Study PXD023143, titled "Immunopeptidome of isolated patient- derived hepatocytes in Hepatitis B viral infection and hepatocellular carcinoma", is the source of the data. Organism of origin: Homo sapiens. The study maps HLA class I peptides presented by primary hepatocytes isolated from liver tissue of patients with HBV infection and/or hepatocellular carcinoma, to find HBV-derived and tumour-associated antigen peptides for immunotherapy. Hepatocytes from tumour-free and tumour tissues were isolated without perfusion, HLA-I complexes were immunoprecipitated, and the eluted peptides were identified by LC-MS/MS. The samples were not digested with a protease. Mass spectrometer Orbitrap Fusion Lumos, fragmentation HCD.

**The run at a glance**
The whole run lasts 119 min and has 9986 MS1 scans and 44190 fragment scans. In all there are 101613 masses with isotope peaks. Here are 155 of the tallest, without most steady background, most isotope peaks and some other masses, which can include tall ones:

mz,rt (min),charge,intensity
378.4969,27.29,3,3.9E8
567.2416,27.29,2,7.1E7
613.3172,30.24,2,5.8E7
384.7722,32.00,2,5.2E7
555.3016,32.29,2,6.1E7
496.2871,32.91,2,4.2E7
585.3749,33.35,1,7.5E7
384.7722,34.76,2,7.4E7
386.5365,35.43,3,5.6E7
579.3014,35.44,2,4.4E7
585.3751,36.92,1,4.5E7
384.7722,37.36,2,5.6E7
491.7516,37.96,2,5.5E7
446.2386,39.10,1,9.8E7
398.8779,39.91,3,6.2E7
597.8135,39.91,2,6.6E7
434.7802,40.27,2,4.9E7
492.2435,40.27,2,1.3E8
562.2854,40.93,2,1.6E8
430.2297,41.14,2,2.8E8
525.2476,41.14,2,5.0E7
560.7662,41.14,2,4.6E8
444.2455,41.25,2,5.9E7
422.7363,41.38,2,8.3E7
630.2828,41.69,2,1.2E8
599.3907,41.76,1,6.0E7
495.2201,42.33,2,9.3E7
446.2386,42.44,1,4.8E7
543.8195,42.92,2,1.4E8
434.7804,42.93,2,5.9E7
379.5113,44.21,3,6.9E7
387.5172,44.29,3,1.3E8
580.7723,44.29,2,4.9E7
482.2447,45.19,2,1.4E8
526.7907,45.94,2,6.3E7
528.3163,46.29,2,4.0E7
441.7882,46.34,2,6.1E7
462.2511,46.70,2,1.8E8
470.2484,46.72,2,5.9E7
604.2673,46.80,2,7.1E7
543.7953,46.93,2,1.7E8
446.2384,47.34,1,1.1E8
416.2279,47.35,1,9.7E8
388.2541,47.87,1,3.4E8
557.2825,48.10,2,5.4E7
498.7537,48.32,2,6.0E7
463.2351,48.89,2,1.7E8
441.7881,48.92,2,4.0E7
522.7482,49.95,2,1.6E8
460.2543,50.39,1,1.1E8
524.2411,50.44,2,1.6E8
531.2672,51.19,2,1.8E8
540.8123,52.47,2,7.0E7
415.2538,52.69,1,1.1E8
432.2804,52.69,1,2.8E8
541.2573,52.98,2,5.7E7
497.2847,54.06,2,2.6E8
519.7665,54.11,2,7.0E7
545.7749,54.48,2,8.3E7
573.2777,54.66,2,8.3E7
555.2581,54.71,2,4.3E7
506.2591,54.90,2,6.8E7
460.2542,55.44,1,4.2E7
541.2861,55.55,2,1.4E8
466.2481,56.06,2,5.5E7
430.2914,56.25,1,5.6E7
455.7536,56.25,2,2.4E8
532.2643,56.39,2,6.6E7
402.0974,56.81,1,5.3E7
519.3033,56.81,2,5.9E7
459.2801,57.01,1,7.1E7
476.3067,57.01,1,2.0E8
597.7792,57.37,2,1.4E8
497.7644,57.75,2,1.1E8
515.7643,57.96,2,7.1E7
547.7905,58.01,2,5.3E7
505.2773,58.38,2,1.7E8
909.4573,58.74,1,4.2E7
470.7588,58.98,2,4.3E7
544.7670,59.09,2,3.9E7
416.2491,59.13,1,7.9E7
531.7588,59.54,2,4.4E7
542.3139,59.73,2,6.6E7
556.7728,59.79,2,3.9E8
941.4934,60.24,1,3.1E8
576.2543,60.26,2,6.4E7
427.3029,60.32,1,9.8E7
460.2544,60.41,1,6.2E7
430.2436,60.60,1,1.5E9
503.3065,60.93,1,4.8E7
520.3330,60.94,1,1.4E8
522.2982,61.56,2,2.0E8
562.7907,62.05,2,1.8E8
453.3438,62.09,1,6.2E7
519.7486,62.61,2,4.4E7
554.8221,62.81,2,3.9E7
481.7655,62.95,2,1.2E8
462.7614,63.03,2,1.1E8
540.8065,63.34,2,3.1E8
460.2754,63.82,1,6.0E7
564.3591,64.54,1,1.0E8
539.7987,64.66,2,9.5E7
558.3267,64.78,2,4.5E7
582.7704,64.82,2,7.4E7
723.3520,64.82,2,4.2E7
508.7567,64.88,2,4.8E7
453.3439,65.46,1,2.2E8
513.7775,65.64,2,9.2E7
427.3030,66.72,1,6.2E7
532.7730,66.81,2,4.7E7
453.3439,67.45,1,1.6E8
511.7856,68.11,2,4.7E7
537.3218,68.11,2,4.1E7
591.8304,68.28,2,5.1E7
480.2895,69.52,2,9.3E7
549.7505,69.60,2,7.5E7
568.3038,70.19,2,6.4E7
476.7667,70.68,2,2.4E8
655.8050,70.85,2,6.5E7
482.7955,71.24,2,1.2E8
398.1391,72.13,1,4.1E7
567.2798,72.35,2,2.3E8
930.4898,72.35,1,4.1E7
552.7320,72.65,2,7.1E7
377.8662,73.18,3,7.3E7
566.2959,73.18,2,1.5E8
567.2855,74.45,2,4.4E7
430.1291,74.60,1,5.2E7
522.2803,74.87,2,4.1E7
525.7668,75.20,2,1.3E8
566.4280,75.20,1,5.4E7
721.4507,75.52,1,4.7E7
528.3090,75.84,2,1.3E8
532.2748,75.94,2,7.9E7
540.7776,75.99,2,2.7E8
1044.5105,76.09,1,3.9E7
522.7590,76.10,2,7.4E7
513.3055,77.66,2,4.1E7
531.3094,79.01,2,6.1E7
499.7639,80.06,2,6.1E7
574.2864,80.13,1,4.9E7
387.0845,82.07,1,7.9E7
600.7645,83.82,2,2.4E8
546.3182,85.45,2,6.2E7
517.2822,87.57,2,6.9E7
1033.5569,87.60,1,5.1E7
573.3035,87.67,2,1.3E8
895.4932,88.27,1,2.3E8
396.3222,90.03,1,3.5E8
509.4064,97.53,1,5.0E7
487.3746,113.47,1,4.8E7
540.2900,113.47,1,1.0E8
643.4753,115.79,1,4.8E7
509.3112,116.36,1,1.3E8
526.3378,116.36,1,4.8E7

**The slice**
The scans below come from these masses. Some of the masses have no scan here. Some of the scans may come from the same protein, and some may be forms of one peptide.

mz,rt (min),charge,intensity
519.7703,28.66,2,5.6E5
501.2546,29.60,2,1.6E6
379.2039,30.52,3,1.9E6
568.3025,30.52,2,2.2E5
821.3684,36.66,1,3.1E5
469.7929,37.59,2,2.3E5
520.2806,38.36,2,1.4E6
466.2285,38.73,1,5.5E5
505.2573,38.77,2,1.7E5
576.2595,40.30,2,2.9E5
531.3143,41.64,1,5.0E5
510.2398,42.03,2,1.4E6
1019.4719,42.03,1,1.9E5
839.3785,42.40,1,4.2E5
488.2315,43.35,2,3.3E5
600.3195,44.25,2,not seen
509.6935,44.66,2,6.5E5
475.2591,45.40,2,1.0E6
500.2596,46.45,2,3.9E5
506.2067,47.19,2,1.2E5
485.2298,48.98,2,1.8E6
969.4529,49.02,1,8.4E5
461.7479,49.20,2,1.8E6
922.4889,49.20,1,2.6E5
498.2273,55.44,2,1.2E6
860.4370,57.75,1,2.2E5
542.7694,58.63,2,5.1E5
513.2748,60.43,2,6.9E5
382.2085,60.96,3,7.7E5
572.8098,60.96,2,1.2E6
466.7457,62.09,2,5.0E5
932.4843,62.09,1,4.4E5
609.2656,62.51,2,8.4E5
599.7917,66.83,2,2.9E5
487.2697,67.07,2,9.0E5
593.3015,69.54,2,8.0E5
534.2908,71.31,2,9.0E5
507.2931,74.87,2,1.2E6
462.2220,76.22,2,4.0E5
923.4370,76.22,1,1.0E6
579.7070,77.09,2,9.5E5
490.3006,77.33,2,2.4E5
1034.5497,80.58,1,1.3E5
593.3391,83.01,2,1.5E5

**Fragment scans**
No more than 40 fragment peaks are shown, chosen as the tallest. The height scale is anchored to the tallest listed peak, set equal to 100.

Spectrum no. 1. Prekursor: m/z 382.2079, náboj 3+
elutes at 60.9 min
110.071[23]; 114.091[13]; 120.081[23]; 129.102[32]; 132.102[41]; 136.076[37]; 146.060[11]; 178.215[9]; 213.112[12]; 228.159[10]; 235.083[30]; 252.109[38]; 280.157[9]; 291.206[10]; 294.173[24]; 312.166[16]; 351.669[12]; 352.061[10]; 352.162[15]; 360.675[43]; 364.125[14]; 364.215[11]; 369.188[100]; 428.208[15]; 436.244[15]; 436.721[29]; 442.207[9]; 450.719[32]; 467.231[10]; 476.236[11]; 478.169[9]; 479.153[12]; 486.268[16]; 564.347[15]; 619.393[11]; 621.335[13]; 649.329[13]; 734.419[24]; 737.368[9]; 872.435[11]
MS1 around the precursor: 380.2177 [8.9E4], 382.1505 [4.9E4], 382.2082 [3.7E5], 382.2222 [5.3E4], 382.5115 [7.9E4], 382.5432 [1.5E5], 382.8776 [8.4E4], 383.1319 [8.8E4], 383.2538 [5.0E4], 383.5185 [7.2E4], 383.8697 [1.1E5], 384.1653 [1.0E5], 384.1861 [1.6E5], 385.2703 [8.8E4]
Interpreted peaks: 132.102 (y1 +L), 564.347 (y4 +RYL), 252.109 (b2 +NH), 737.368 (b6), 369.188 (b6^2), 450.719 (b7^2 +Y), 114.091 (y1-H2O), 235.083 (b2-NH3), 360.675 (b6-NH3^2), 442.207 (b7-NH3^2), 486.268 (int(DTLR)), 110.071 (Imm-H), 136.076 (Imm-Y)
Peptide call: NHDTLRYLL
Reliability: almost certain

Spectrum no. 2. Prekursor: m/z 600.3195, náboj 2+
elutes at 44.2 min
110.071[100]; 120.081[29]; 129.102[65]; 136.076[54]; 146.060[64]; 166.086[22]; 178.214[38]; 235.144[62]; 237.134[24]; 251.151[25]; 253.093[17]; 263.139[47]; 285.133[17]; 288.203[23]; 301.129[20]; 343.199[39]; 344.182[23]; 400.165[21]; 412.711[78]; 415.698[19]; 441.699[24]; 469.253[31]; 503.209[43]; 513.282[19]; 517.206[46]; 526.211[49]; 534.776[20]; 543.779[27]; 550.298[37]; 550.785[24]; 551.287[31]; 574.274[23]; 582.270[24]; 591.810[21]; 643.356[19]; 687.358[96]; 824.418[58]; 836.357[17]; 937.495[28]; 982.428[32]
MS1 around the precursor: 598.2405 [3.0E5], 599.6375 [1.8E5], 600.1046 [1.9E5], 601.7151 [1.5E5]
Interpreted peaks: 288.203 (y2 +RI), 550.298 (y4 +FD), 687.358 (y5 +H), 344.182 (y5^2), 824.418 (y6 +H), 412.711 (y6^2), 937.495 (y7 +I), 469.253 (y7^2), 550.785 (y8^2 +Y), 263.139 (b2 +VY), 513.282 (b4 +IH), 534.776 (b8^2), 235.144 (a2), 591.810 (precursor-NH3^2), 251.151 (int(IH)), 285.133 (int(HF)), 110.071 (Imm-H), 120.081 (Imm-F), 136.076 (Imm-Y), 551.287 (y8^2+i)
Peptide call: VYIHHFDRI
Reliability: almost certain

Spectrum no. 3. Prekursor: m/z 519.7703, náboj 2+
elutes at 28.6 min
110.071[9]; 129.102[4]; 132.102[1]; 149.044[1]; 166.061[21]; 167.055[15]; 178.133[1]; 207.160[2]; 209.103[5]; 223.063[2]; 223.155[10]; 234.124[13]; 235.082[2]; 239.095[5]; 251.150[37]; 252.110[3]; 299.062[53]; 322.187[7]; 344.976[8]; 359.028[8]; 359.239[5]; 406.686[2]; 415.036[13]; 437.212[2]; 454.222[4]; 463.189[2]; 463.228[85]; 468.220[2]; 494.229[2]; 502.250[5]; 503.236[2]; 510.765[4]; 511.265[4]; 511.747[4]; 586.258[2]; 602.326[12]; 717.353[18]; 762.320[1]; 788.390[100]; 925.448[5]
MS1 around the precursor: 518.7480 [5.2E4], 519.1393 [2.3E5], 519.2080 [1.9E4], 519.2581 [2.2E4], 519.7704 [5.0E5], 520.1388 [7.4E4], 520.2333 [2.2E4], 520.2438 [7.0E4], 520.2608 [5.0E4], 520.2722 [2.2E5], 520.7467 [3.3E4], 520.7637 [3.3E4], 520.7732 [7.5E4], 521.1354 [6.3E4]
Interpreted peaks: 132.102 (y1 +L), 359.239 (y3 +RA), 602.326 (y5 +QD), 717.353 (y6 +D), 788.390 (y7 +A), 925.448 (y8 +H), 463.228 (y8^2), 251.150 (b2 +IH), 322.187 (b3 +A), 437.212 (b4 +D), 454.222 (b8^2), 223.155 (a2), 510.765 (precursor-H2O^2), 209.103 (int(HA)), 110.071 (Imm-H), 511.265 (precursor-H2O^2+i)
Peptide call: IHADQDRAL
Reliability: almost certain

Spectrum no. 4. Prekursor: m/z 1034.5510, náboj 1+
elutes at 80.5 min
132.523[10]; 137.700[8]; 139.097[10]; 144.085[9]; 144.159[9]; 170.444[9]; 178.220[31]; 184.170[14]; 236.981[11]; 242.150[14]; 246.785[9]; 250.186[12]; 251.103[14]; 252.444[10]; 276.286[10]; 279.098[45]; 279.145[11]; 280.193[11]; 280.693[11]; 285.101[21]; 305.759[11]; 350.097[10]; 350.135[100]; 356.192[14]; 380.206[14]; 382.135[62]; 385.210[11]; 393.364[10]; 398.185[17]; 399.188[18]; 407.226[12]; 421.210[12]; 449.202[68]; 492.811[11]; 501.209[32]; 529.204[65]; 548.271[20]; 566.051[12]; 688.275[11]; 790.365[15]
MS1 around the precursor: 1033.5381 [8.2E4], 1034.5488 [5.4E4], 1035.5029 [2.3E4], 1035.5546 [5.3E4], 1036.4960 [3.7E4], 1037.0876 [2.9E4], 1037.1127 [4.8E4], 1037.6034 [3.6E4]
Interpreted peaks: 279.098 (b2 +DY), 350.135 (b3 +A), 449.202 (b4 +V), 548.271 (b5 +V), 242.150 (y2-H2O), 356.192 (y3-H2O), 251.103 (a2), 421.210 (a4)
Peptide call: DYAVVLNQL
Reliability: highly likely

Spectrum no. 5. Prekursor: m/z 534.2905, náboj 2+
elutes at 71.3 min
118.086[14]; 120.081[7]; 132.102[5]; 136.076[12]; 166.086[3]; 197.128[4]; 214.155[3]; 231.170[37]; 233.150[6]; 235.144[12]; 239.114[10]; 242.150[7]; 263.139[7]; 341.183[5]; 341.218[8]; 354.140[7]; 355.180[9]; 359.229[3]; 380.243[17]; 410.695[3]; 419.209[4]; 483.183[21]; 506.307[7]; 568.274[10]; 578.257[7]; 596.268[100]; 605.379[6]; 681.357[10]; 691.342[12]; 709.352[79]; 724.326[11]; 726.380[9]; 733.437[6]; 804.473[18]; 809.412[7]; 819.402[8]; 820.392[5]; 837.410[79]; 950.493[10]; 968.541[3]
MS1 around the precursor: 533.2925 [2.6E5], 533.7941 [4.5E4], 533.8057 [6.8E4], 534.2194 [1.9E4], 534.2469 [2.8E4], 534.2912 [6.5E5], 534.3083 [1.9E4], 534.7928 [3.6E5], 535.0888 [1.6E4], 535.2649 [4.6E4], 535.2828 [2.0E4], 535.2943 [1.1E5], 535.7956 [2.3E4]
Interpreted peaks: 118.086 (y1 +V), 231.170 (y2 +L), 359.229 (y3 +Q), 239.114 (b2 +TH), 354.140 (b3 +D), 483.183 (b4 +E), 596.268 (b5 +L), 709.352 (b6 +I), 355.180 (b6^2), 837.410 (b7 +Q), 419.209 (b7^2), 950.493 (b8 +L), 341.218 (y3-H2O), 578.257 (b5-H2O), 691.342 (b6-H2O), 819.402 (b7-H2O), 820.392 (b7-NH3), 410.695 (b7-NH3^2), 568.274 (a5), 681.357 (a6), 809.412 (a7), 214.155 (int(IQ-CO)), 242.150 (int(IQ))
Peptide call: THDELIQLV
Reliability: almost certain
Another precursor seems to contribute: VYAQVARLF [z=2] - 166.086 (y1), 263.139 (b2), 506.307 (y4), 605.379 (y5), 733.437 (y6), 804.473 (y7)

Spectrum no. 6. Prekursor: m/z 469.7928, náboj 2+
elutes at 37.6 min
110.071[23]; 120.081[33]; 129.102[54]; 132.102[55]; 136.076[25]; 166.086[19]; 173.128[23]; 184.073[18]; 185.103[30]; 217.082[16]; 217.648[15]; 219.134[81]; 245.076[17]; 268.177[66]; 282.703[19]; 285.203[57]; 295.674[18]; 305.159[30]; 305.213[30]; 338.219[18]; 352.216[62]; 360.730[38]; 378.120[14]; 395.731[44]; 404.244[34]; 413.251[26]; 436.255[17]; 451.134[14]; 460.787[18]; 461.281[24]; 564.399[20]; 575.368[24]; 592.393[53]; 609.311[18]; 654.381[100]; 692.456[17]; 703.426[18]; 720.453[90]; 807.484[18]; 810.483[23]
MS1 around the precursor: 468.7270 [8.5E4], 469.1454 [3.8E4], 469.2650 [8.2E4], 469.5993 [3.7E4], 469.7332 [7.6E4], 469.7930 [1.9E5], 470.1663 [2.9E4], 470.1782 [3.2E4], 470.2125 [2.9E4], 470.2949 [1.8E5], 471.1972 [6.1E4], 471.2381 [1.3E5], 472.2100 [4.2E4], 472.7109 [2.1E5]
Interpreted peaks: 132.102 (y1 +L), 219.134 (y2 +S), 654.381 (y6), 810.483 (y7 +R), 285.203 (b2 +KR), 592.393 (b5 +PPL), 720.453 (b6 +Q), 360.730 (b6^2), 807.484 (b7 +S), 404.244 (b7^2), 268.177 (b2-NH3), 575.368 (b5-NH3), 703.426 (b6-NH3), 352.216 (b6-NH3^2), 395.731 (b7-NH3^2), 564.399 (a5), 692.456 (a6), 460.787 (precursor-H2O^2), 461.281 (precursor-NH3^2), 436.255 (int(PPLQ))
Peptide call: KRPPLQSL
Reliability: almost certain

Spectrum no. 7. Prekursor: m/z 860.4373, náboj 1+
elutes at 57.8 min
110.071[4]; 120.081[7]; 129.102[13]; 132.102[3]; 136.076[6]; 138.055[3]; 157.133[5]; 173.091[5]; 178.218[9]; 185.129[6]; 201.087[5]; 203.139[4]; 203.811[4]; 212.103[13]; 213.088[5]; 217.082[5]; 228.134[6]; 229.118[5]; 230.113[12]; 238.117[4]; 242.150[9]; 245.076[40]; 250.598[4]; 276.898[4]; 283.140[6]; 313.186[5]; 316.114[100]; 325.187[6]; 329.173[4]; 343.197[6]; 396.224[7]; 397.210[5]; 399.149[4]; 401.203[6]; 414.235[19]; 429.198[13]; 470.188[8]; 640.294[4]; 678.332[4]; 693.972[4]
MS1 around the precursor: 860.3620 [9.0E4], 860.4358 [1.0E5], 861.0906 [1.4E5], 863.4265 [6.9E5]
Interpreted peaks: 132.102 (y1 +L), 203.139 (y2 +A), 245.076 (b2 +DE), 316.114 (b3 +A), 429.198 (b4 +I), 185.129 (y2-H2O), 414.235 (y4-H2O), 640.294 (b6-H2O), 217.082 (a2), 401.203 (a4), 173.091 (int(TA)), 201.087 (int(EA)), 212.103 (int(QT-H2O)), 230.113 (int(QT)), 242.150 (int(IQ)), 313.186 (int(AIQ)), 325.187 (int(IQT-H2O)), 343.197 (int(IQT))
Peptide call: DEAIQTAL
Reliability: highly likely

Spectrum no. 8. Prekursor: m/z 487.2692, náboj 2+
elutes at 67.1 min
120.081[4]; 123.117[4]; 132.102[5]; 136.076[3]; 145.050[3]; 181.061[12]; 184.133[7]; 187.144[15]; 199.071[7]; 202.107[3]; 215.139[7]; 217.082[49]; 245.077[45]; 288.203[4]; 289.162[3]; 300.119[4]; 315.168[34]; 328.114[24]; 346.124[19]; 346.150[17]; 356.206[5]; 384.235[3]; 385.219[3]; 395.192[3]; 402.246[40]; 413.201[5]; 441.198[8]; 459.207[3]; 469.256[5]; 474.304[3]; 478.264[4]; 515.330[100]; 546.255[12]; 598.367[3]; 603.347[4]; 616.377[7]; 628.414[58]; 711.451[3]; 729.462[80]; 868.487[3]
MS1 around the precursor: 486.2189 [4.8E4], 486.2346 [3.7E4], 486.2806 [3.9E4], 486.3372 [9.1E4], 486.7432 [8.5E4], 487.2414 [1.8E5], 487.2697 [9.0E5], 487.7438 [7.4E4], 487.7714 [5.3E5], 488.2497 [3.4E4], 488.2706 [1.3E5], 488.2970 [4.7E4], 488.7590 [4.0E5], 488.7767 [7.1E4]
Interpreted peaks: 132.102 (y1 +L), 288.203 (y2 +R), 402.246 (y3 +N), 515.330 (y4 +L), 628.414 (y5 +L), 729.462 (y6 +T), 245.077 (b2 +DE), 346.124 (b3 +T), 459.207 (b4 +L), 384.235 (y3-H2O), 385.219 (y3-NH3), 711.451 (y6-H2O), 328.114 (b3-H2O), 441.198 (b4-H2O), 217.082 (a2), 478.264 (precursor-H2O^2), 187.144 (int(TL-CO)), 215.139 (int(TL))
Peptide call: DETLLNRL
Reliability: almost certain

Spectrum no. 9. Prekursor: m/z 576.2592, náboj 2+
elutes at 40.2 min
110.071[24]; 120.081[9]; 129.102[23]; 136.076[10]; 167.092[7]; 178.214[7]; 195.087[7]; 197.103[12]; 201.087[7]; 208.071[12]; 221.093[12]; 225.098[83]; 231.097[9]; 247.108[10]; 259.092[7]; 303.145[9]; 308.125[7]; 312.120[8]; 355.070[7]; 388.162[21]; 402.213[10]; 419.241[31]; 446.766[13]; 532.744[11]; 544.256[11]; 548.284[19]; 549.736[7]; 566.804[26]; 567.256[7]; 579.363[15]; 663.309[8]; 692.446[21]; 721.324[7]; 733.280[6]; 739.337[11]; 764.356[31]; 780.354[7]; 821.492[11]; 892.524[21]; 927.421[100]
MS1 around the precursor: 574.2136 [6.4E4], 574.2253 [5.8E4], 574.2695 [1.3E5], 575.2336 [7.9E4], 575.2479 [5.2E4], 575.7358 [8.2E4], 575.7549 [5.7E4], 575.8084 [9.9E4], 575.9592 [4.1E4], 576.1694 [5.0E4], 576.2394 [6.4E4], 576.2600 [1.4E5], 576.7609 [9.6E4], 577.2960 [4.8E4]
Interpreted peaks: 419.241 (y3 +PRF), 548.284 (y4 +E), 663.309 (y5 +D), 764.356 (y6 +T), 927.421 (y7 +Y), 532.744 (y8^2 +H), 225.098 (b2 +SH), 388.162 (b3 +Y), 733.280 (b6 +TDE), 402.213 (y3-NH3), 197.103 (a2), 567.256 (precursor-H2O^2), 110.071 (Imm-H), 120.081 (Imm-F), 136.076 (Imm-Y)
Peptide call: SHYTDEPRF
Reliability: almost certain
Another precursor seems to contribute: EEAEIIRKY [z=2] - 259.092 (b2), 579.363 (y4), 692.446 (y5), 821.492 (y6), 892.524 (y7)

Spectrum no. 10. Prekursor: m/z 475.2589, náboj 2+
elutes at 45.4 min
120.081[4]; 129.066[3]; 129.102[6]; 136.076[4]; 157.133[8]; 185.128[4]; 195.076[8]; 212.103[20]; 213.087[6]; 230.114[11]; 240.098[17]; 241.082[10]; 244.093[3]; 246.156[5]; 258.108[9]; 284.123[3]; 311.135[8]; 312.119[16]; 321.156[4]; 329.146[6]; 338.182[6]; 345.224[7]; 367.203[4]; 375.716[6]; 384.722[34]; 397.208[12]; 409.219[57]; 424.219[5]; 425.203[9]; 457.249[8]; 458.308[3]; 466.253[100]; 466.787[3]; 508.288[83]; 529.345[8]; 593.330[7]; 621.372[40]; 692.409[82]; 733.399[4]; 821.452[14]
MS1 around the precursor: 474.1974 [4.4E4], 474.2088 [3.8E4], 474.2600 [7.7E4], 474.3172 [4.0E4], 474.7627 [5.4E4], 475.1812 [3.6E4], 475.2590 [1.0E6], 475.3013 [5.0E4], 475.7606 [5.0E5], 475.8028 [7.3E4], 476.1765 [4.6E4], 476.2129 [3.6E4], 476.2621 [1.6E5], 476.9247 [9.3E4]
Interpreted peaks: 338.182 (y2 +RY), 409.219 (y3 +A), 508.288 (y4 +V), 621.372 (y5 +L), 692.409 (y6 +A), 821.452 (y7 +E), 258.108 (b2 +QE), 329.146 (b3 +A), 384.722 (b7^2), 321.156 (y2-NH3), 240.098 (b2-H2O), 241.082 (b2-NH3), 311.135 (b3-H2O), 312.119 (b3-NH3), 424.219 (b4-H2O), 425.203 (b4-NH3), 375.716 (b7-H2O^2), 230.114 (a2), 466.253 (precursor-H2O^2), 157.133 (int(AL-CO)), 185.128 (int(AL)), 136.076 (Imm-Y)
Peptide call: QEALVARY
Reliability: almost certain

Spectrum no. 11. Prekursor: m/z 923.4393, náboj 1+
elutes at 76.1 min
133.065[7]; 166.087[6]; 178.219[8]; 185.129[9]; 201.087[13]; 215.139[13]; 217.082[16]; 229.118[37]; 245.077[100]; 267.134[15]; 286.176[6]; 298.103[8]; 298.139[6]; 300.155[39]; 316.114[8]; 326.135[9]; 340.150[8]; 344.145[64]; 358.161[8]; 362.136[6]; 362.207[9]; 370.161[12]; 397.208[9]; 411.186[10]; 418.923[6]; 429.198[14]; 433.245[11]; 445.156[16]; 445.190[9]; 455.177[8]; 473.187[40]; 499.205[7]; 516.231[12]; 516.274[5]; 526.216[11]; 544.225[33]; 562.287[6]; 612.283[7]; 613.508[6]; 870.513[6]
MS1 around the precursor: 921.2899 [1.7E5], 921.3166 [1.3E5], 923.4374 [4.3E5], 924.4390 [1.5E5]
Interpreted peaks: 166.087 (y1 +F), 267.134 (y2 +T), 245.077 (b2 +DE), 344.145 (b3 +V), 473.187 (b4 +E), 544.225 (b5 +A), 362.207 (y3-H2O), 433.245 (y4-H2O), 562.287 (y5-H2O), 455.177 (b4-H2O), 526.216 (b5-H2O), 217.082 (a2), 445.190 (a4), 516.231 (a5), 185.129 (int(AL)), 201.087 (int(EA)), 215.139 (int(LT)), 229.118 (int(EV)), 286.176 (int(ALT)), 300.155 (int(VEA)), 340.150 (int(EVE-H2O)), 358.161 (int(EVE)), 429.198 (int(EVEA))
Peptide call: DEVEALTF
Reliability: almost certain

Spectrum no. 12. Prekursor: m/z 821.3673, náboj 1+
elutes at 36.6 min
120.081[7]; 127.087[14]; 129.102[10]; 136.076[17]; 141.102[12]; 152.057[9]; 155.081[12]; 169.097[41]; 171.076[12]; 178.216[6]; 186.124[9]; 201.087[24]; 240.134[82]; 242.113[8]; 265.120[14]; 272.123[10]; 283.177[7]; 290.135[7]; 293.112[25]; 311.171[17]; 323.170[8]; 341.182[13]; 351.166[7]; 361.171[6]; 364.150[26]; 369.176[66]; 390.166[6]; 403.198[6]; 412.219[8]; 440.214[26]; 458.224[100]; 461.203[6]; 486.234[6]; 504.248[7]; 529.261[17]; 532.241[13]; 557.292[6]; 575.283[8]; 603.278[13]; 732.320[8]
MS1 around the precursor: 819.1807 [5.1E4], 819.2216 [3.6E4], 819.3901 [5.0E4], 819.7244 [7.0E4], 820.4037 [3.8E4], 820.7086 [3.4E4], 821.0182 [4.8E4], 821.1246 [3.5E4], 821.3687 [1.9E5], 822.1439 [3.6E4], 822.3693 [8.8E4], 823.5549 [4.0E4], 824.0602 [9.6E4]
Interpreted peaks: 290.135 (y3 +AEA), 361.171 (y4 +A), 458.224 (y5 +P), 529.261 (y6 +A), 293.112 (b2 +YE), 364.150 (b3 +A), 461.203 (b4 +P), 532.241 (b5 +A), 603.278 (b6 +A), 732.320 (b7 +E), 201.087 (y2-H2O), 272.123 (y3-H2O), 440.214 (y5-H2O), 265.120 (a2), 504.248 (a5), 575.283 (a6), 240.134 (int(APA)), 311.171 (int(APAA)), 369.176 (int(EAPA)), 136.076 (Imm-Y)
Peptide call: YEAPAAEA
Reliability: almost certain

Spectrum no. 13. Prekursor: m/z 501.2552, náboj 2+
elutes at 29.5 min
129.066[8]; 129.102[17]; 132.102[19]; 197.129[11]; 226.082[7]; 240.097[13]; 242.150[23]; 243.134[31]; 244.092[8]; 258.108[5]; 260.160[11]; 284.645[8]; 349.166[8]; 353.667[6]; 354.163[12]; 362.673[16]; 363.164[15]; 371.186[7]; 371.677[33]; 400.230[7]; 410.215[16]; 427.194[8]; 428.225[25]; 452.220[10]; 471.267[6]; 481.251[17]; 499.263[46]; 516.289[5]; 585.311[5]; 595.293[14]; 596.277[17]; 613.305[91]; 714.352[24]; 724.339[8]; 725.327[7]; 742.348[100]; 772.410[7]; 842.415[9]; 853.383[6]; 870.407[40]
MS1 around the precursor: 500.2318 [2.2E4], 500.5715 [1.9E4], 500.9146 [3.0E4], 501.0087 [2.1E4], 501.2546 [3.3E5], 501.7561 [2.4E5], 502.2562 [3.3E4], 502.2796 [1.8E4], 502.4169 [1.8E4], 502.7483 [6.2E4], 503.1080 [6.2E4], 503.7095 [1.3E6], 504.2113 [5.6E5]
Interpreted peaks: 132.102 (y1 +L), 260.160 (y2 +Q), 428.225 (b4), 499.263 (b5 +A), 613.305 (b6 +N), 742.348 (b7 +E), 371.677 (b7^2), 870.407 (b8 +Q), 242.150 (y2-H2O), 243.134 (y2-NH3), 410.215 (b4-H2O), 481.251 (b5-H2O), 595.293 (b6-H2O), 596.277 (b6-NH3), 724.339 (b7-H2O), 725.327 (b7-NH3), 362.673 (b7-H2O^2), 363.164 (b7-NH3^2), 853.383 (b8-NH3), 427.194 (b8-NH3^2), 400.230 (a4), 471.267 (a5), 585.311 (a6), 714.352 (a7), 842.415 (a8), 226.082 (int(NE-H2O)), 240.097 (int(EQ-H2O)), 244.092 (int(NE)), 258.108 (int(EQ))
Peptide call: ERAAANEQL
Reliability: almost certain

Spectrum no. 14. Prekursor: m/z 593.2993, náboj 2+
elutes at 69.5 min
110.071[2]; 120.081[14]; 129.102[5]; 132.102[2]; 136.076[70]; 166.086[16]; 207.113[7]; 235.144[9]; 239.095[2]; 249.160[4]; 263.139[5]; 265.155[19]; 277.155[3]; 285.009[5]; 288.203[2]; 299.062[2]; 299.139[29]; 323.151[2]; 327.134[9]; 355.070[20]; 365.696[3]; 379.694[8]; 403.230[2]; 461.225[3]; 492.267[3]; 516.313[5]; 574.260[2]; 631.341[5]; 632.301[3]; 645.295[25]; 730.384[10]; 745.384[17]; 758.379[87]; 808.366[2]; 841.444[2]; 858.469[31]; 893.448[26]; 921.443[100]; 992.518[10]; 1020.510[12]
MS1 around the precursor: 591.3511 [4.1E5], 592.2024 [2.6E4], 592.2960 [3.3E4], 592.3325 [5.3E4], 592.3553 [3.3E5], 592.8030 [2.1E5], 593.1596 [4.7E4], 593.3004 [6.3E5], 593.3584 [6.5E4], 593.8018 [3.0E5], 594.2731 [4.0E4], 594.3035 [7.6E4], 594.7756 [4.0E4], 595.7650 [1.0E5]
Interpreted peaks: 166.086 (y1 +F), 265.155 (y2 +V), 574.260 (b6), 645.295 (b7 +A), 323.151 (b7^2), 758.379 (b8 +L), 379.694 (b8^2), 921.443 (b9 +Y), 461.225 (b9^2), 1020.510 (b10 +V), 730.384 (a8), 893.448 (a9), 992.518 (a10), 235.144 (int(YV-CO)), 249.160 (int(LY-CO)), 263.139 (int(YV)), 277.155 (int(LY)), 120.081 (Imm-F), 136.076 (Imm-Y)
Peptide call: SRDSGAALYVF
Reliability: almost certain
Another precursor seems to contribute: YYLNDLDRI [z=2] - 132.102 (y1), 288.203 (y2), 327.134 (b2), 403.230 (y3), 516.313 (y4), 631.341 (y5), 745.384 (y6), 858.469 (y7)

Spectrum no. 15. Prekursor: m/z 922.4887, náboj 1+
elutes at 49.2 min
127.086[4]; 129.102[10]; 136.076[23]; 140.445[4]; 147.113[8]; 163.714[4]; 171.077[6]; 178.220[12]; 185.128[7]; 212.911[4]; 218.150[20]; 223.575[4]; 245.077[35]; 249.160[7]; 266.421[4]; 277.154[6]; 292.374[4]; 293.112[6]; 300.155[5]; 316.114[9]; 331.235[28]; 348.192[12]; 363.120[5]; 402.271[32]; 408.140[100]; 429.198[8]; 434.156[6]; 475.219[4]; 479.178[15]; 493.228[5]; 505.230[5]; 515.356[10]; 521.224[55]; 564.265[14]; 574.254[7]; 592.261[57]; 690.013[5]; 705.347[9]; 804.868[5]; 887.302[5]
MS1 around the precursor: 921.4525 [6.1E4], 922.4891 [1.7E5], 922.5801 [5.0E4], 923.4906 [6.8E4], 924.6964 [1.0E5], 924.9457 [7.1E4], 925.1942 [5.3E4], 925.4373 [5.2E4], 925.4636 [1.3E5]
Interpreted peaks: 147.113 (y1 +K), 218.150 (y2 +A), 331.235 (y3 +I), 402.271 (y4 +A), 515.356 (y5 +I), 245.077 (b2 +DE), 408.140 (b3 +Y), 521.224 (b4 +I), 592.261 (b5 +A), 705.347 (b6 +I), 129.102 (y1-H2O), 574.254 (b5-H2O), 493.228 (a4), 564.265 (a5), 185.128 (int(IA)), 249.160 (int(YI-CO)), 277.154 (int(YI)), 293.112 (int(EY)), 348.192 (int(YIA)), 136.076 (Imm-Y)
Peptide call: DEYIAIAK
Reliability: almost certain

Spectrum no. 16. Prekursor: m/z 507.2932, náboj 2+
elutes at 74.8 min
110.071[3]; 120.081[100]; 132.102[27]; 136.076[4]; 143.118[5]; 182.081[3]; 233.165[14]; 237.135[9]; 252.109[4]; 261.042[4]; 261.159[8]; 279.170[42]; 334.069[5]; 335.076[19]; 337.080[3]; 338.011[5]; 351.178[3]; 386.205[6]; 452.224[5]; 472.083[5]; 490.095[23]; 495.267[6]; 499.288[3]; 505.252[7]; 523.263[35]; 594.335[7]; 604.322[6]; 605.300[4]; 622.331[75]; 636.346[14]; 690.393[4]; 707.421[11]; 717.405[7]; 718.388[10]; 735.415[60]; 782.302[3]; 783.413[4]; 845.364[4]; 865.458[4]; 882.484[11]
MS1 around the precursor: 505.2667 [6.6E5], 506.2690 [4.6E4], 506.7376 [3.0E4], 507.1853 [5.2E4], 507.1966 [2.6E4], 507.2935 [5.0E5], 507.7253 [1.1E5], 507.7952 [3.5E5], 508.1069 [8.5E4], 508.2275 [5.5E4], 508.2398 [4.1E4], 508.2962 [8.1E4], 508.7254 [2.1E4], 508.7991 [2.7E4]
Interpreted peaks: 132.102 (y1 +L), 279.170 (y2 +F), 237.135 (b2 +VH), 351.178 (b3 +N), 452.224 (b4 +T), 523.263 (b5 +A), 622.331 (b6 +V), 735.415 (b7 +L), 882.484 (b8 +F), 261.159 (y2-H2O), 505.252 (b5-H2O), 604.322 (b6-H2O), 605.300 (b6-NH3), 717.405 (b7-H2O), 718.388 (b7-NH3), 865.458 (b8-NH3), 495.267 (a5), 594.335 (a6), 707.421 (a7), 252.109 (int(HN)), 386.205 (int(NTAV)), 110.071 (Imm-H), 120.081 (Imm-F)
Peptide call: VHNTAVLFL
Reliability: almost certain

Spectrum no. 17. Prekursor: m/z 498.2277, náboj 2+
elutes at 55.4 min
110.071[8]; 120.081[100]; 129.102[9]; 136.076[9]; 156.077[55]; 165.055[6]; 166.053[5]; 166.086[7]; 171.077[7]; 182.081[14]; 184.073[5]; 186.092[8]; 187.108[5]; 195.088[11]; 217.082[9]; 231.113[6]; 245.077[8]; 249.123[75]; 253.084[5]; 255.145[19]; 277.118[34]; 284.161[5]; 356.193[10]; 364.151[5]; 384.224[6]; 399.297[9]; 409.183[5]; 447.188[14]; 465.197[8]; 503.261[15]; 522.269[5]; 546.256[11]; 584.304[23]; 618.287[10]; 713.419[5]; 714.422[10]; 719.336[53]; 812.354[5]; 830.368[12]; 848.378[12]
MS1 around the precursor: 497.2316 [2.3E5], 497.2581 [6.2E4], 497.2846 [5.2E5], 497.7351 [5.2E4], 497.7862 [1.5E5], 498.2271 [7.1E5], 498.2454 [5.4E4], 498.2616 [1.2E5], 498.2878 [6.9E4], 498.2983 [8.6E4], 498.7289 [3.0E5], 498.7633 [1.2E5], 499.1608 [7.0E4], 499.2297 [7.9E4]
Interpreted peaks: 156.077 (y1 +H), 255.145 (y2 +V), 356.193 (y3 +T), 503.261 (y4 +F), 618.287 (y5 +D), 719.336 (y6 +T), 848.378 (y7 +E), 277.118 (b2 +FE), 830.368 (y7-H2O), 249.123 (a2), 217.082 (int(TD)), 364.151 (int(TDF)), 465.197 (int(TDFT)), 110.071 (Imm-H), 120.081 (Imm-F)
Peptide call: FETDFTVH
Reliability: almost certain

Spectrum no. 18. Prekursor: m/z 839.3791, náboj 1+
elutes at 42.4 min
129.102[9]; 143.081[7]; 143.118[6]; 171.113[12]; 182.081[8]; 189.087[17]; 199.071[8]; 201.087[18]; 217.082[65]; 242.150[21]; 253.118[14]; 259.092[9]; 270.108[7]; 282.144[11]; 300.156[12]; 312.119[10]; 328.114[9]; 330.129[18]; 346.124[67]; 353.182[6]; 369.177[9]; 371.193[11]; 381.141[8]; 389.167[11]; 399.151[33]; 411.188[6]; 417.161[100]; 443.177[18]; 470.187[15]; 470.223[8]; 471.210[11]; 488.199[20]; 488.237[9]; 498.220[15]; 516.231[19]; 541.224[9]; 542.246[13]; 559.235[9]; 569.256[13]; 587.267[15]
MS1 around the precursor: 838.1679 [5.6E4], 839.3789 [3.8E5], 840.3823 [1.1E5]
Interpreted peaks: 182.081 (y1 +Y), 253.118 (y2 +A), 217.082 (b2 +SE), 346.124 (b3 +E), 417.161 (b4 +A), 516.231 (b5 +V), 587.267 (b6 +A), 399.151 (b4-H2O), 498.220 (b5-H2O), 569.256 (b6-H2O), 189.087 (a2), 389.167 (a4), 488.237 (a5), 143.081 (int(AA)), 143.118 (int(AV-CO)), 171.113 (int(AV)), 201.087 (int(EA)), 242.150 (int(AVA)), 259.092 (int(EE)), 282.144 (int(EAV-H2O)), 300.156 (int(EAV)), 312.119 (int(EEA-H2O)), 330.129 (int(EEA)), 371.193 (int(EAVA))
Peptide call: SEEAVAAY
Reliability: almost certain

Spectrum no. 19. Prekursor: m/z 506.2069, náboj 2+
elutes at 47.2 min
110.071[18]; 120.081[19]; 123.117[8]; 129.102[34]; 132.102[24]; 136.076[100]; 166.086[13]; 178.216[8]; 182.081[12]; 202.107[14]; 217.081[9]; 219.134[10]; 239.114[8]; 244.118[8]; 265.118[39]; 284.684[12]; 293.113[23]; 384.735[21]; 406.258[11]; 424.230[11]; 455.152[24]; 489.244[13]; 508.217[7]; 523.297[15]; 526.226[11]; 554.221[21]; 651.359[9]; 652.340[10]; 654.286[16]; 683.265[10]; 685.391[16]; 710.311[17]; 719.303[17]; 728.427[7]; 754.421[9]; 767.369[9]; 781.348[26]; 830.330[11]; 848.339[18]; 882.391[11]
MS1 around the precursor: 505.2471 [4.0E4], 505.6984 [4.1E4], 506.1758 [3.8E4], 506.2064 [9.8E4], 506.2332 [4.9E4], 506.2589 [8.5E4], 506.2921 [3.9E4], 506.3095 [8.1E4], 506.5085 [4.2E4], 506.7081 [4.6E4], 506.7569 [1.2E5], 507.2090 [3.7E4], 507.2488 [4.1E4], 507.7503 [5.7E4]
Interpreted peaks: 166.086 (y1 +F), 489.244 (y4 +SHV), 719.303 (y6 +DD), 848.339 (y7 +E), 293.113 (b2 +YE), 830.330 (y7-H2O), 265.118 (a2), 455.152 (int(DDSH)), 110.071 (Imm-H), 120.081 (Imm-F), 136.076 (Imm-Y)
Peptide call: YEDDSHVF
Reliability: almost certain

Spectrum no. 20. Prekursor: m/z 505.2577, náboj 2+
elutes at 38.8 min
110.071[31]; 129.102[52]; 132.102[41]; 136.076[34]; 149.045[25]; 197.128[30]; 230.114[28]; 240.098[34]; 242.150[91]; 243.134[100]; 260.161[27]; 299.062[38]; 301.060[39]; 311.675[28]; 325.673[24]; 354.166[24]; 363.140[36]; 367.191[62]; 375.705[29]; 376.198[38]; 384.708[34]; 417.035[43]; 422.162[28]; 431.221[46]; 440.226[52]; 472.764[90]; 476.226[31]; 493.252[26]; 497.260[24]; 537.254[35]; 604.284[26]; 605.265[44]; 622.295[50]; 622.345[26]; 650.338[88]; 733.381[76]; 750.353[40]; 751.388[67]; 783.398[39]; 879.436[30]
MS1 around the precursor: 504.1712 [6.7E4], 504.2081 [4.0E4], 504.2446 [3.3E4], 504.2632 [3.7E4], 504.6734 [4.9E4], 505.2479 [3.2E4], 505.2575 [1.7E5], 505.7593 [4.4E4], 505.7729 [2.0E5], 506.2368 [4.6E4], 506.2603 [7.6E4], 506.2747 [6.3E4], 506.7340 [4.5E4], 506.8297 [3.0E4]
Interpreted peaks: 132.102 (y1 +I), 260.161 (y2 +Q), 493.252 (b4), 622.295 (b5 +E), 750.353 (b6 +Q), 242.150 (y2-H2O), 243.134 (y2-NH3), 363.140 (b3-NH3), 476.226 (b4-NH3), 604.284 (b5-H2O), 605.265 (b5-NH3), 110.071 (Imm-H)
Peptide call: QHNLEQQI
Reliability: almost certain

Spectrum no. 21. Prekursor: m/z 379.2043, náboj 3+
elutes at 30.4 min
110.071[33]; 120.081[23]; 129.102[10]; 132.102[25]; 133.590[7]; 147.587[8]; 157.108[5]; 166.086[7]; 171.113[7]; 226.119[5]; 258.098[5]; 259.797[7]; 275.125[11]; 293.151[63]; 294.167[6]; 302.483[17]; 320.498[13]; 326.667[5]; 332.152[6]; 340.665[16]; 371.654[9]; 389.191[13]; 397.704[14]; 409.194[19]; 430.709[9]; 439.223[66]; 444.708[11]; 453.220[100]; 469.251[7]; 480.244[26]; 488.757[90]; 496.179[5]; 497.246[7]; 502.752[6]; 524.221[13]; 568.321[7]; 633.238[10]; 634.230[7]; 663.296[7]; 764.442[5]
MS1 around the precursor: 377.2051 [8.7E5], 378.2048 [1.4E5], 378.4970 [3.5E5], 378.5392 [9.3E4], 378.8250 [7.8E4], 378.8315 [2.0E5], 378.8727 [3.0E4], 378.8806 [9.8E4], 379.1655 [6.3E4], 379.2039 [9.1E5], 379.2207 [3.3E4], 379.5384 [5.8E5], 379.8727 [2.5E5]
Interpreted peaks: 132.102 (y1 +L), 294.167 (b2 +RH), 147.587 (b2^2), 409.194 (b3 +D), 524.221 (b4 +D), 340.665 (b5^2 +R), 389.191 (b6^2 +P), 453.220 (b7^2 +Q), 502.752 (b8^2 +V), 663.296 (b5-NH3), 332.152 (b5-NH3^2), 444.708 (b7-NH3^2), 497.246 (int(DRPQ)), 110.071 (Imm-H)
Peptide call: RHDDRPQVL
Reliability: almost certain

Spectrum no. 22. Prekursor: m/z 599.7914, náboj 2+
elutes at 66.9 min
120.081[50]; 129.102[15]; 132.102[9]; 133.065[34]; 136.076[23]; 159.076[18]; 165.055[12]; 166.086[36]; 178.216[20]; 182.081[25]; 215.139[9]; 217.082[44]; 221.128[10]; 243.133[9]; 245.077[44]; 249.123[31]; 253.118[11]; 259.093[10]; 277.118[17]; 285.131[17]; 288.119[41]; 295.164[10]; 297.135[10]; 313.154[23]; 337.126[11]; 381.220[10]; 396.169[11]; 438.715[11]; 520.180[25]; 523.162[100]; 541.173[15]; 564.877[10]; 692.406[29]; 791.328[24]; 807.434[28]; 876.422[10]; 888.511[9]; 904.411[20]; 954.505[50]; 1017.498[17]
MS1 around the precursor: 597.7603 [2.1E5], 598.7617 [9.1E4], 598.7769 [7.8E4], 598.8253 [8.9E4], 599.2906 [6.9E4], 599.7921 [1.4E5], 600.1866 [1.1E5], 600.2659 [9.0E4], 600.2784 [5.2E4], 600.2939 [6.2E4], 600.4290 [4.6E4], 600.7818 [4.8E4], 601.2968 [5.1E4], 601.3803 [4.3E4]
Interpreted peaks: 182.081 (y1 +Y), 295.164 (y2 +L), 692.406 (y5 +QRI), 807.434 (y6 +D), 954.505 (y7 +F), 245.077 (b2 +DE), 791.328 (b6), 396.169 (b6^2), 904.411 (b7 +I), 1017.498 (b8 +L), 217.082 (a2), 876.422 (a7), 249.123 (int(EF-CO)), 277.118 (int(EF)), 120.081 (Imm-F), 136.076 (Imm-Y)
Peptide call: DEFDQRILY
Reliability: almost certain

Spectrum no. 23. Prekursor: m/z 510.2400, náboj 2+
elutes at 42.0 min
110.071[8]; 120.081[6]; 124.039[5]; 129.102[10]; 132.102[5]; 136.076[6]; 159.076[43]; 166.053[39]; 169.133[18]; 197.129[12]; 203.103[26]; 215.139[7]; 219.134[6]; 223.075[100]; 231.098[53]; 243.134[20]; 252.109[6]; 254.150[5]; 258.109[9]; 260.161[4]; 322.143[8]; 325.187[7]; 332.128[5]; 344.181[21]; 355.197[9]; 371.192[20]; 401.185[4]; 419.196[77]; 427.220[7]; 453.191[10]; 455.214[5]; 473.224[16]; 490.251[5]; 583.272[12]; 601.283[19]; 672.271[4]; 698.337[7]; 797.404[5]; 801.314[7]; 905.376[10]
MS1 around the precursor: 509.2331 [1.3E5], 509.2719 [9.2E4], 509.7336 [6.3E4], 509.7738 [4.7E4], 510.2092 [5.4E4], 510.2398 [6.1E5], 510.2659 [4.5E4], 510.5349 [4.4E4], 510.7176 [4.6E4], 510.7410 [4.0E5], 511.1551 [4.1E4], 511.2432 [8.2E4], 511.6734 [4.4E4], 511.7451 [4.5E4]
Interpreted peaks: 166.053 (y1 +M[Oxidation]), 223.075 (y2 +G), 322.143 (y3 +V), 419.196 (y4 +P), 231.098 (b2 +TE), 344.181 (b3 +L), 473.224 (b4 +E), 601.283 (b5 +Q), 698.337 (b6 +P), 797.404 (b7 +V), 159.076 (y2-CH4SO), 355.197 (y4-CH4SO), 401.185 (y4-H2O), 455.214 (b4-H2O), 583.272 (b5-H2O), 203.103 (a2), 169.133 (int(PV-CO)), 197.129 (int(PV)), 215.139 (int(EL-CO)), 243.134 (int(EL)), 254.150 (int(PVG)), 258.109 (int(EQ)), 325.187 (int(QPV)), 371.192 (int(LEQ))
Peptide call: TELEQPVGM[Oxidation]
Reliability: almost certain

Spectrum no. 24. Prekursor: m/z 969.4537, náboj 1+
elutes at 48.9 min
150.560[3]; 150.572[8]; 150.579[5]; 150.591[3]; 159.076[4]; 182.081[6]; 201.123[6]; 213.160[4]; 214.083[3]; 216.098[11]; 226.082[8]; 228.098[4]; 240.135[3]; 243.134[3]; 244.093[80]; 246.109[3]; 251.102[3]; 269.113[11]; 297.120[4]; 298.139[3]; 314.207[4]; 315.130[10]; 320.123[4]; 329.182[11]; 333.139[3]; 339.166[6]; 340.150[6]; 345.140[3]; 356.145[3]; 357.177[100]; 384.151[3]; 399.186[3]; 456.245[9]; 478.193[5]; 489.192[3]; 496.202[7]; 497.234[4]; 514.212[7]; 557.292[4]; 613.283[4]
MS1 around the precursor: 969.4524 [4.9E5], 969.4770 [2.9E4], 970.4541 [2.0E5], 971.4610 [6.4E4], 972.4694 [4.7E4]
Interpreted peaks: 182.081 (y1 +Y), 269.113 (y2 +S), 356.145 (y3 +S), 514.212 (y5 +TG), 613.283 (y6 +V), 244.093 (b2 +NE), 357.177 (b3 +L), 456.245 (b4 +V), 557.292 (b5 +T), 251.102 (y2-H2O), 496.202 (y5-H2O), 216.098 (a2), 329.182 (a3), 159.076 (int(TG)), 201.123 (int(VT)), 213.160 (int(LV)), 228.098 (int(TGS-H2O)), 243.134 (int(EL)), 246.109 (int(TGS)), 314.207 (int(LVT)), 333.139 (int(TGSS))
Peptide call: NELVTGSSY
Reliability: almost certain

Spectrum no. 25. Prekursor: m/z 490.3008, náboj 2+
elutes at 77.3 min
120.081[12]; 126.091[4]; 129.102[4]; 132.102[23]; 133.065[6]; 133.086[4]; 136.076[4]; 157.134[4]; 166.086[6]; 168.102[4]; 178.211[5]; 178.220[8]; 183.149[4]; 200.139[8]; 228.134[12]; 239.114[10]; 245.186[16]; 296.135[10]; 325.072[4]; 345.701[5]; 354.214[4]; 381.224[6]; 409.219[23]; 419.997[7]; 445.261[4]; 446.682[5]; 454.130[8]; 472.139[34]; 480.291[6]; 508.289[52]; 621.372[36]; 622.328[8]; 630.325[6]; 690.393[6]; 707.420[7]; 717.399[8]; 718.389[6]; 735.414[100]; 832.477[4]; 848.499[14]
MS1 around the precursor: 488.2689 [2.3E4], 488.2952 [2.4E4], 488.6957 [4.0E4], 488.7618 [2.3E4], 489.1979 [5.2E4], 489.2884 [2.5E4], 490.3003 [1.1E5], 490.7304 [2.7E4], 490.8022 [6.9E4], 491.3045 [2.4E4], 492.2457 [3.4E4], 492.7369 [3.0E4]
Interpreted peaks: 132.102 (y1 +I), 245.186 (y2 +I), 239.114 (b2 +TH), 296.135 (b3 +G), 409.219 (b4 +L), 508.289 (b5 +V), 621.372 (b6 +I), 735.414 (b7 +N), 848.499 (b8 +I), 717.399 (b7-H2O), 718.389 (b7-NH3), 381.224 (a4), 480.291 (a5), 707.420 (a7), 200.139 (int(IN-CO)), 228.134 (int(IN))
Peptide call: THGLVINII
Reliability: almost certain

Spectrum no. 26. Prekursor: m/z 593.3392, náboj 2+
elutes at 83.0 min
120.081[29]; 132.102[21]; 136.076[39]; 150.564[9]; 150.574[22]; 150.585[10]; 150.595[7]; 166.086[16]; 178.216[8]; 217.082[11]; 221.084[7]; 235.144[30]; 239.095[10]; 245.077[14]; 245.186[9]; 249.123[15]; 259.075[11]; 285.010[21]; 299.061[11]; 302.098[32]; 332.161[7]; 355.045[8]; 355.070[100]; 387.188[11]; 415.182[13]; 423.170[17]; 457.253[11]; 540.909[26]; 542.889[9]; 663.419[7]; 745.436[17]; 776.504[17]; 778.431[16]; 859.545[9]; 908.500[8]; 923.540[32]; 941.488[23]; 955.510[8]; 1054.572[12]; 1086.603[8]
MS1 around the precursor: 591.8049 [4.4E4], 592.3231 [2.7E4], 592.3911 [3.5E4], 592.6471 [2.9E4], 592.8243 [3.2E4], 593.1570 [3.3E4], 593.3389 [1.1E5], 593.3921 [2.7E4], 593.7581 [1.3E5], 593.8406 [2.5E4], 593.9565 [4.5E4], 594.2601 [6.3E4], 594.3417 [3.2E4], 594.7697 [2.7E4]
Interpreted peaks: 132.102 (y1 +L), 245.186 (y2 +L), 663.419 (y5 +RVY), 776.504 (y6 +I), 923.540 (y7 +M[Oxidation]), 1086.603 (y8 +Y), 778.431 (b6), 941.488 (b7 +Y), 1054.572 (b8 +L), 859.545 (y7-CH4SO), 235.144 (a2), 136.076 (Imm-Y)
Peptide call: VYM[Oxidation]IRVYLL
Reliability: almost certain

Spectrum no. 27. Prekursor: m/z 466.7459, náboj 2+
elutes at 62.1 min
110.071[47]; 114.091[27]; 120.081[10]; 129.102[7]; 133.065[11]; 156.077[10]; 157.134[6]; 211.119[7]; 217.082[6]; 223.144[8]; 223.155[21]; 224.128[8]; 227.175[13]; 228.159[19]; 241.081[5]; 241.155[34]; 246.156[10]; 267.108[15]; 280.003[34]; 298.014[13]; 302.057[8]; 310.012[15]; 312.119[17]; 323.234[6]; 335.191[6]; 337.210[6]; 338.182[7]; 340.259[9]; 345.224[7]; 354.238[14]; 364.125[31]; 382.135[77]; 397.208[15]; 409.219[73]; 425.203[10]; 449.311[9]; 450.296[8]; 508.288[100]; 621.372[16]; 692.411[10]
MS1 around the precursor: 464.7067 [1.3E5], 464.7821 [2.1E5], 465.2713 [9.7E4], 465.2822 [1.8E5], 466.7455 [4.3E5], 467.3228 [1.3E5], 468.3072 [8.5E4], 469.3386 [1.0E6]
Against scan 10, the neutral mass is about 17.03 Da lighter. The peaks in common include that scan's y2, y3, y4, y5 and y6. Moved by the same mass: that scan's b2 to 241.081, b3 to 312.119.
Interpreted peaks: 338.182 (y2 +RY), 409.219 (y3 +A), 508.288 (y4 +V), 621.372 (y5 +L), 692.411 (y6 +A), 241.081 (b2 +[Gln->pyro-Glu]-QE), 312.119 (b3 +A), 425.203 (b4 +L), 397.208 (a4)
Peptide call: [Gln->pyro-Glu]-QEALVARY
Reliability: almost certain

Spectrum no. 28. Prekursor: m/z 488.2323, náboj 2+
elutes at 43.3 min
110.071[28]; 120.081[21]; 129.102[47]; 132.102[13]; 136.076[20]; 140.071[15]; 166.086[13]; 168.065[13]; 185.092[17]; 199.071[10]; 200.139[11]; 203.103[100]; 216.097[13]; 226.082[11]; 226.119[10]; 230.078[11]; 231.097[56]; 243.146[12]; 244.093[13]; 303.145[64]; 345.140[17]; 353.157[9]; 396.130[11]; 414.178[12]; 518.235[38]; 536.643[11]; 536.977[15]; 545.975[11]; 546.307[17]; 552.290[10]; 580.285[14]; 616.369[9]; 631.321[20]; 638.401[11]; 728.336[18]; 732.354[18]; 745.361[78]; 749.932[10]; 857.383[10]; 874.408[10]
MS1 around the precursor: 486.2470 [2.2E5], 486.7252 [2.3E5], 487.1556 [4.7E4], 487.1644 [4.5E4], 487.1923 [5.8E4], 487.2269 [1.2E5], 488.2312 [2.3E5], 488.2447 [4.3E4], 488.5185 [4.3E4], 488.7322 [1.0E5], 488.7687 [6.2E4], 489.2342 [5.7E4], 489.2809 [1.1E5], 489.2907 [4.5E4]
Interpreted peaks: 166.086 (y1 +F), 303.145 (y2 +H), 518.235 (y4 +SQ), 631.321 (y5 +L), 745.361 (y6 +N), 874.408 (y7 +E), 231.097 (b2 +TE), 345.140 (b3 +N), 414.178 (y3-NH3), 728.336 (y6-NH3), 857.383 (y7-NH3), 203.103 (a2), 216.097 (int(SQ)), 226.082 (int(EN-H2O)), 244.093 (int(EN)), 353.157 (int(SQH)), 110.071 (Imm-H), 120.081 (Imm-F)
Peptide call: TENLSQHF
Reliability: almost certain

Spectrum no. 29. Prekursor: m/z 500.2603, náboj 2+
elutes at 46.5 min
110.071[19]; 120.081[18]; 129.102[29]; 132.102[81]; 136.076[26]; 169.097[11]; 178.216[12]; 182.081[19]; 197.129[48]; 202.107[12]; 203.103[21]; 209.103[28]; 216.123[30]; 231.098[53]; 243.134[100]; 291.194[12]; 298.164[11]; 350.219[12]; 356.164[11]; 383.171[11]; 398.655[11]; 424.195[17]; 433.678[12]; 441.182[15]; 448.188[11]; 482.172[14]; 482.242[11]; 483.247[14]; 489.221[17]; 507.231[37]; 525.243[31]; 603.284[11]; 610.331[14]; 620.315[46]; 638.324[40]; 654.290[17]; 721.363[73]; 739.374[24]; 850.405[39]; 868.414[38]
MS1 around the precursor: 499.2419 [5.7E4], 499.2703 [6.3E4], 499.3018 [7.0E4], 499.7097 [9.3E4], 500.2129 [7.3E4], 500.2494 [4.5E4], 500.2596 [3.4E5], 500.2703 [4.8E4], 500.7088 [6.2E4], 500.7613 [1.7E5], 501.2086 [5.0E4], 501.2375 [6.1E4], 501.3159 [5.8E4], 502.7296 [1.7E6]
Interpreted peaks: 132.102 (y1 +I), 209.103 (b2 +AH), 424.195 (b4 +NT), 525.243 (b5 +T), 638.324 (b6 +L), 739.374 (b7 +T), 868.414 (b8 +E), 243.134 (y2-H2O), 507.231 (b5-H2O), 620.315 (b6-H2O), 721.363 (b7-H2O), 850.405 (b8-H2O), 610.331 (a6), 203.103 (int(TT)), 231.098 (int(TE)), 110.071 (Imm-H)
Peptide call: AHNTTLTEI
Reliability: almost certain

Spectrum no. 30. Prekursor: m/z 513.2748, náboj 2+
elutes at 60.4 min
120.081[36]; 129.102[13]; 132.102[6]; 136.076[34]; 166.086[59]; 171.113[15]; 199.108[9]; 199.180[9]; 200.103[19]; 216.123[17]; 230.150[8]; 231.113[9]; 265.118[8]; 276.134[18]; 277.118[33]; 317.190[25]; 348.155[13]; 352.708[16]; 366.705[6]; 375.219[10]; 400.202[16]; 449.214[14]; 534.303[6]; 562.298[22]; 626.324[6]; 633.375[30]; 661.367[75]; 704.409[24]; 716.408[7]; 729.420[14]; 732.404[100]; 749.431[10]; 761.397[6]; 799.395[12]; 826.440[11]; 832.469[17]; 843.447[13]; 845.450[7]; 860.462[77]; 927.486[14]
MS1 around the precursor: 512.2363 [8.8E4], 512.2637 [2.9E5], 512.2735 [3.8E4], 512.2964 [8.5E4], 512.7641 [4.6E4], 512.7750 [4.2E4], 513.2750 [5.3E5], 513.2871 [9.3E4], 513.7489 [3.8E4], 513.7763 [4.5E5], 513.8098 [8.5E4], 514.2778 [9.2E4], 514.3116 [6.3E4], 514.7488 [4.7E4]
Interpreted peaks: 166.086 (y1 +F), 449.214 (b3 +YER), 562.298 (b4 +L), 661.367 (b5 +V), 732.404 (b6 +A), 366.705 (b6^2), 860.462 (b7 +Q), 276.134 (y2-H2O), 277.118 (y2-NH3), 348.155 (y3-NH3), 716.408 (y6-NH3), 845.450 (y7-NH3), 265.118 (a2), 534.303 (a4), 633.375 (a5), 704.409 (a6), 832.469 (a7), 171.113 (int(VA)), 200.103 (int(AQ)), 120.081 (Imm-F), 136.076 (Imm-Y)
Peptide call: YERLVAQF
Reliability: almost certain

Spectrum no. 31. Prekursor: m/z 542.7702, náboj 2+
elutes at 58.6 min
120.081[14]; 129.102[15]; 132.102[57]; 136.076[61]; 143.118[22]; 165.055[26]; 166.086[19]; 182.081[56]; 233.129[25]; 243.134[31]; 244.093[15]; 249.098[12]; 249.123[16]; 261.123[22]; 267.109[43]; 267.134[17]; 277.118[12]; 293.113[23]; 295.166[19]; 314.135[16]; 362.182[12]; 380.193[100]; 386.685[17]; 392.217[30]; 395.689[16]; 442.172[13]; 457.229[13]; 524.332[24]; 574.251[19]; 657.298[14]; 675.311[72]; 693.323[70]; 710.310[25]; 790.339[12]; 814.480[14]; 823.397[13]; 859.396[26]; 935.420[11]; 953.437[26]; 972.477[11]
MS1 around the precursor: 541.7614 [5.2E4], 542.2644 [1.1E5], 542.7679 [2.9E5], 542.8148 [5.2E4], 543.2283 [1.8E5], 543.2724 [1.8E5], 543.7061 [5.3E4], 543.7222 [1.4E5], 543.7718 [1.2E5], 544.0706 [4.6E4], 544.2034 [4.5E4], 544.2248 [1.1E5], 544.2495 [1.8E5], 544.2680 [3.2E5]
Interpreted peaks: 132.102 (y1 +L), 295.166 (y2 +Y), 392.217 (y3 +P), 267.109 (b2 +EH), 380.193 (b3 +I), 693.323 (b6 +PES), 395.689 (b7^2 +P), 953.437 (b8 +Y), 249.098 (b2-H2O), 362.182 (b3-H2O), 675.311 (b6-H2O), 386.685 (b7-H2O^2), 935.420 (b8-H2O), 233.129 (int(PY-CO)), 261.123 (int(PY)), 314.135 (int(PES)), 574.251 (int(PESPY)), 136.076 (Imm-Y)
Peptide call: EHIPESPYL
Reliability: almost certain

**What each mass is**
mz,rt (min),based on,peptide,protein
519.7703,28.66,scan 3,IHADQDRAL,COPB1
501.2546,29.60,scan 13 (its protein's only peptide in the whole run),ERAAANEQL,CHCHD3 (rests on one peptide)
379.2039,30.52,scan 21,RHDDRPQVL,CUL7
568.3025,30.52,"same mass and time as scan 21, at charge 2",RHDDRPQVL,CUL7
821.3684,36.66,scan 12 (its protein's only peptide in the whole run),YEAPAAEA,DGAT1 (rests on one peptide)
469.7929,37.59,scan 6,KRPPLQSL,ARHGAP9
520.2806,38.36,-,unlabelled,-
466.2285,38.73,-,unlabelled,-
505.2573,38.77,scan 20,QHNLEQQI,SPTAN1 (or a close relative)
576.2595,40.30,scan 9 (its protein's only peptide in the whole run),SHYTDEPRF,HMBOX1 (rests on one peptide)
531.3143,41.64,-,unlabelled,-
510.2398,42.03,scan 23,TELEQPVGM[Oxidation],SON
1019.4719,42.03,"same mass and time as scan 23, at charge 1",TELEQPVGM[Oxidation],SON
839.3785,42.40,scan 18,SEEAVAAY,PEX5
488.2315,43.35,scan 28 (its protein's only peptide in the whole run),TENLSQHF,LIMA1 (rests on one peptide)
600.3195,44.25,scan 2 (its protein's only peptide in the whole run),VYIHHFDRI,MOB3A (rests on one peptide)
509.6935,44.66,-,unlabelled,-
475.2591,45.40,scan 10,QEALVARY,SPTAN1
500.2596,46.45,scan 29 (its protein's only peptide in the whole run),AHNTTLTEI,SERPINA3 (rests on one peptide)
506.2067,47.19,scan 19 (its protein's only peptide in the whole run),YEDDSHVF,HABP4 (rests on one peptide)
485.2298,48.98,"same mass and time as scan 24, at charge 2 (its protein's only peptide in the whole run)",NELVTGSSY,AAAS (rests on one peptide)
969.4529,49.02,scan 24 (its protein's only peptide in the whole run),NELVTGSSY,AAAS (rests on one peptide)
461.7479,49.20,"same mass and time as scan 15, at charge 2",DEYIAIAK,RCOR1 (or a close relative)
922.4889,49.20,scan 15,DEYIAIAK,RCOR1 (or a close relative)
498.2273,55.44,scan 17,FETDFTVH,SPTAN1
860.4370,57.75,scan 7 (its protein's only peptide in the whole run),DEAIQTAL,RB1CC1 (rests on one peptide)
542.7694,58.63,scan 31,EHIPESPYL,FLNB
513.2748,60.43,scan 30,YERLVAQF,CSTF3
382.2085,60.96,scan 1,NHDTLRYLL,ARHGAP9
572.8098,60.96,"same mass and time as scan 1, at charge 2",NHDTLRYLL,ARHGAP9
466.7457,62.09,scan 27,[Gln->pyro-Glu]-QEALVARY,SPTAN1
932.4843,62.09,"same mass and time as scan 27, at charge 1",[Gln->pyro-Glu]-QEALVARY,SPTAN1
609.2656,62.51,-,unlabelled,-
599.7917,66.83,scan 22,DEFDQRILY,NF1
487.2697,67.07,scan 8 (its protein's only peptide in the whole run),DETLLNRL,EPC2 (rests on one peptide)
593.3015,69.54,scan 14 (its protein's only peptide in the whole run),SRDSGAALYVF,ELAC2 (rests on one peptide)
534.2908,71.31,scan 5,THDELIQLV,RAB11FIP1
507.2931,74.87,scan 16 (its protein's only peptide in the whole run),VHNTAVLFL,PCIF1 (rests on one peptide)
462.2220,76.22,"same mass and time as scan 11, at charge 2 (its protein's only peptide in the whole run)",DEVEALTF,STRN (rests on one peptide)
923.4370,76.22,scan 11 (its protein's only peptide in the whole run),DEVEALTF,STRN (rests on one peptide)
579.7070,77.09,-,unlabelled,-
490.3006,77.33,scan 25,THGLVINII,NF1
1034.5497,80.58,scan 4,DYAVVLNQL,CUL7
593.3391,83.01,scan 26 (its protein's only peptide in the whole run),VYM[Oxidation]IRVYLL,RER1 (rests on one peptide)

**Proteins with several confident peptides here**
- Scans 1 and 6: 2 peptides of Rho GTPase-activating protein 9 (ARHGAP9, Q9BRR9). These scans cover residues 522-529 and 681-689 of its 750 residues.
- Scans 4 and 21: 2 peptides of Cullin-7 (CUL7, Q14999). These scans cover residues 741-749 and 1636-1644 of its 1698 residues.
- Scans 10, 17, 20 and 27: 3 peptides of Spectrin alpha chain, non-erythrocytic 1 (SPTAN1, Q13813). These scans cover residues 759-766, 1915-1922 and 2305-2312 of its 2472 residues. 1 of the peptides could also come from a close relative.
- Scans 22 and 25: 2 peptides of Neurofibromin (NF1, P21359). These scans cover residues 2122-2130 and 2632-2640 of its 2839 residues.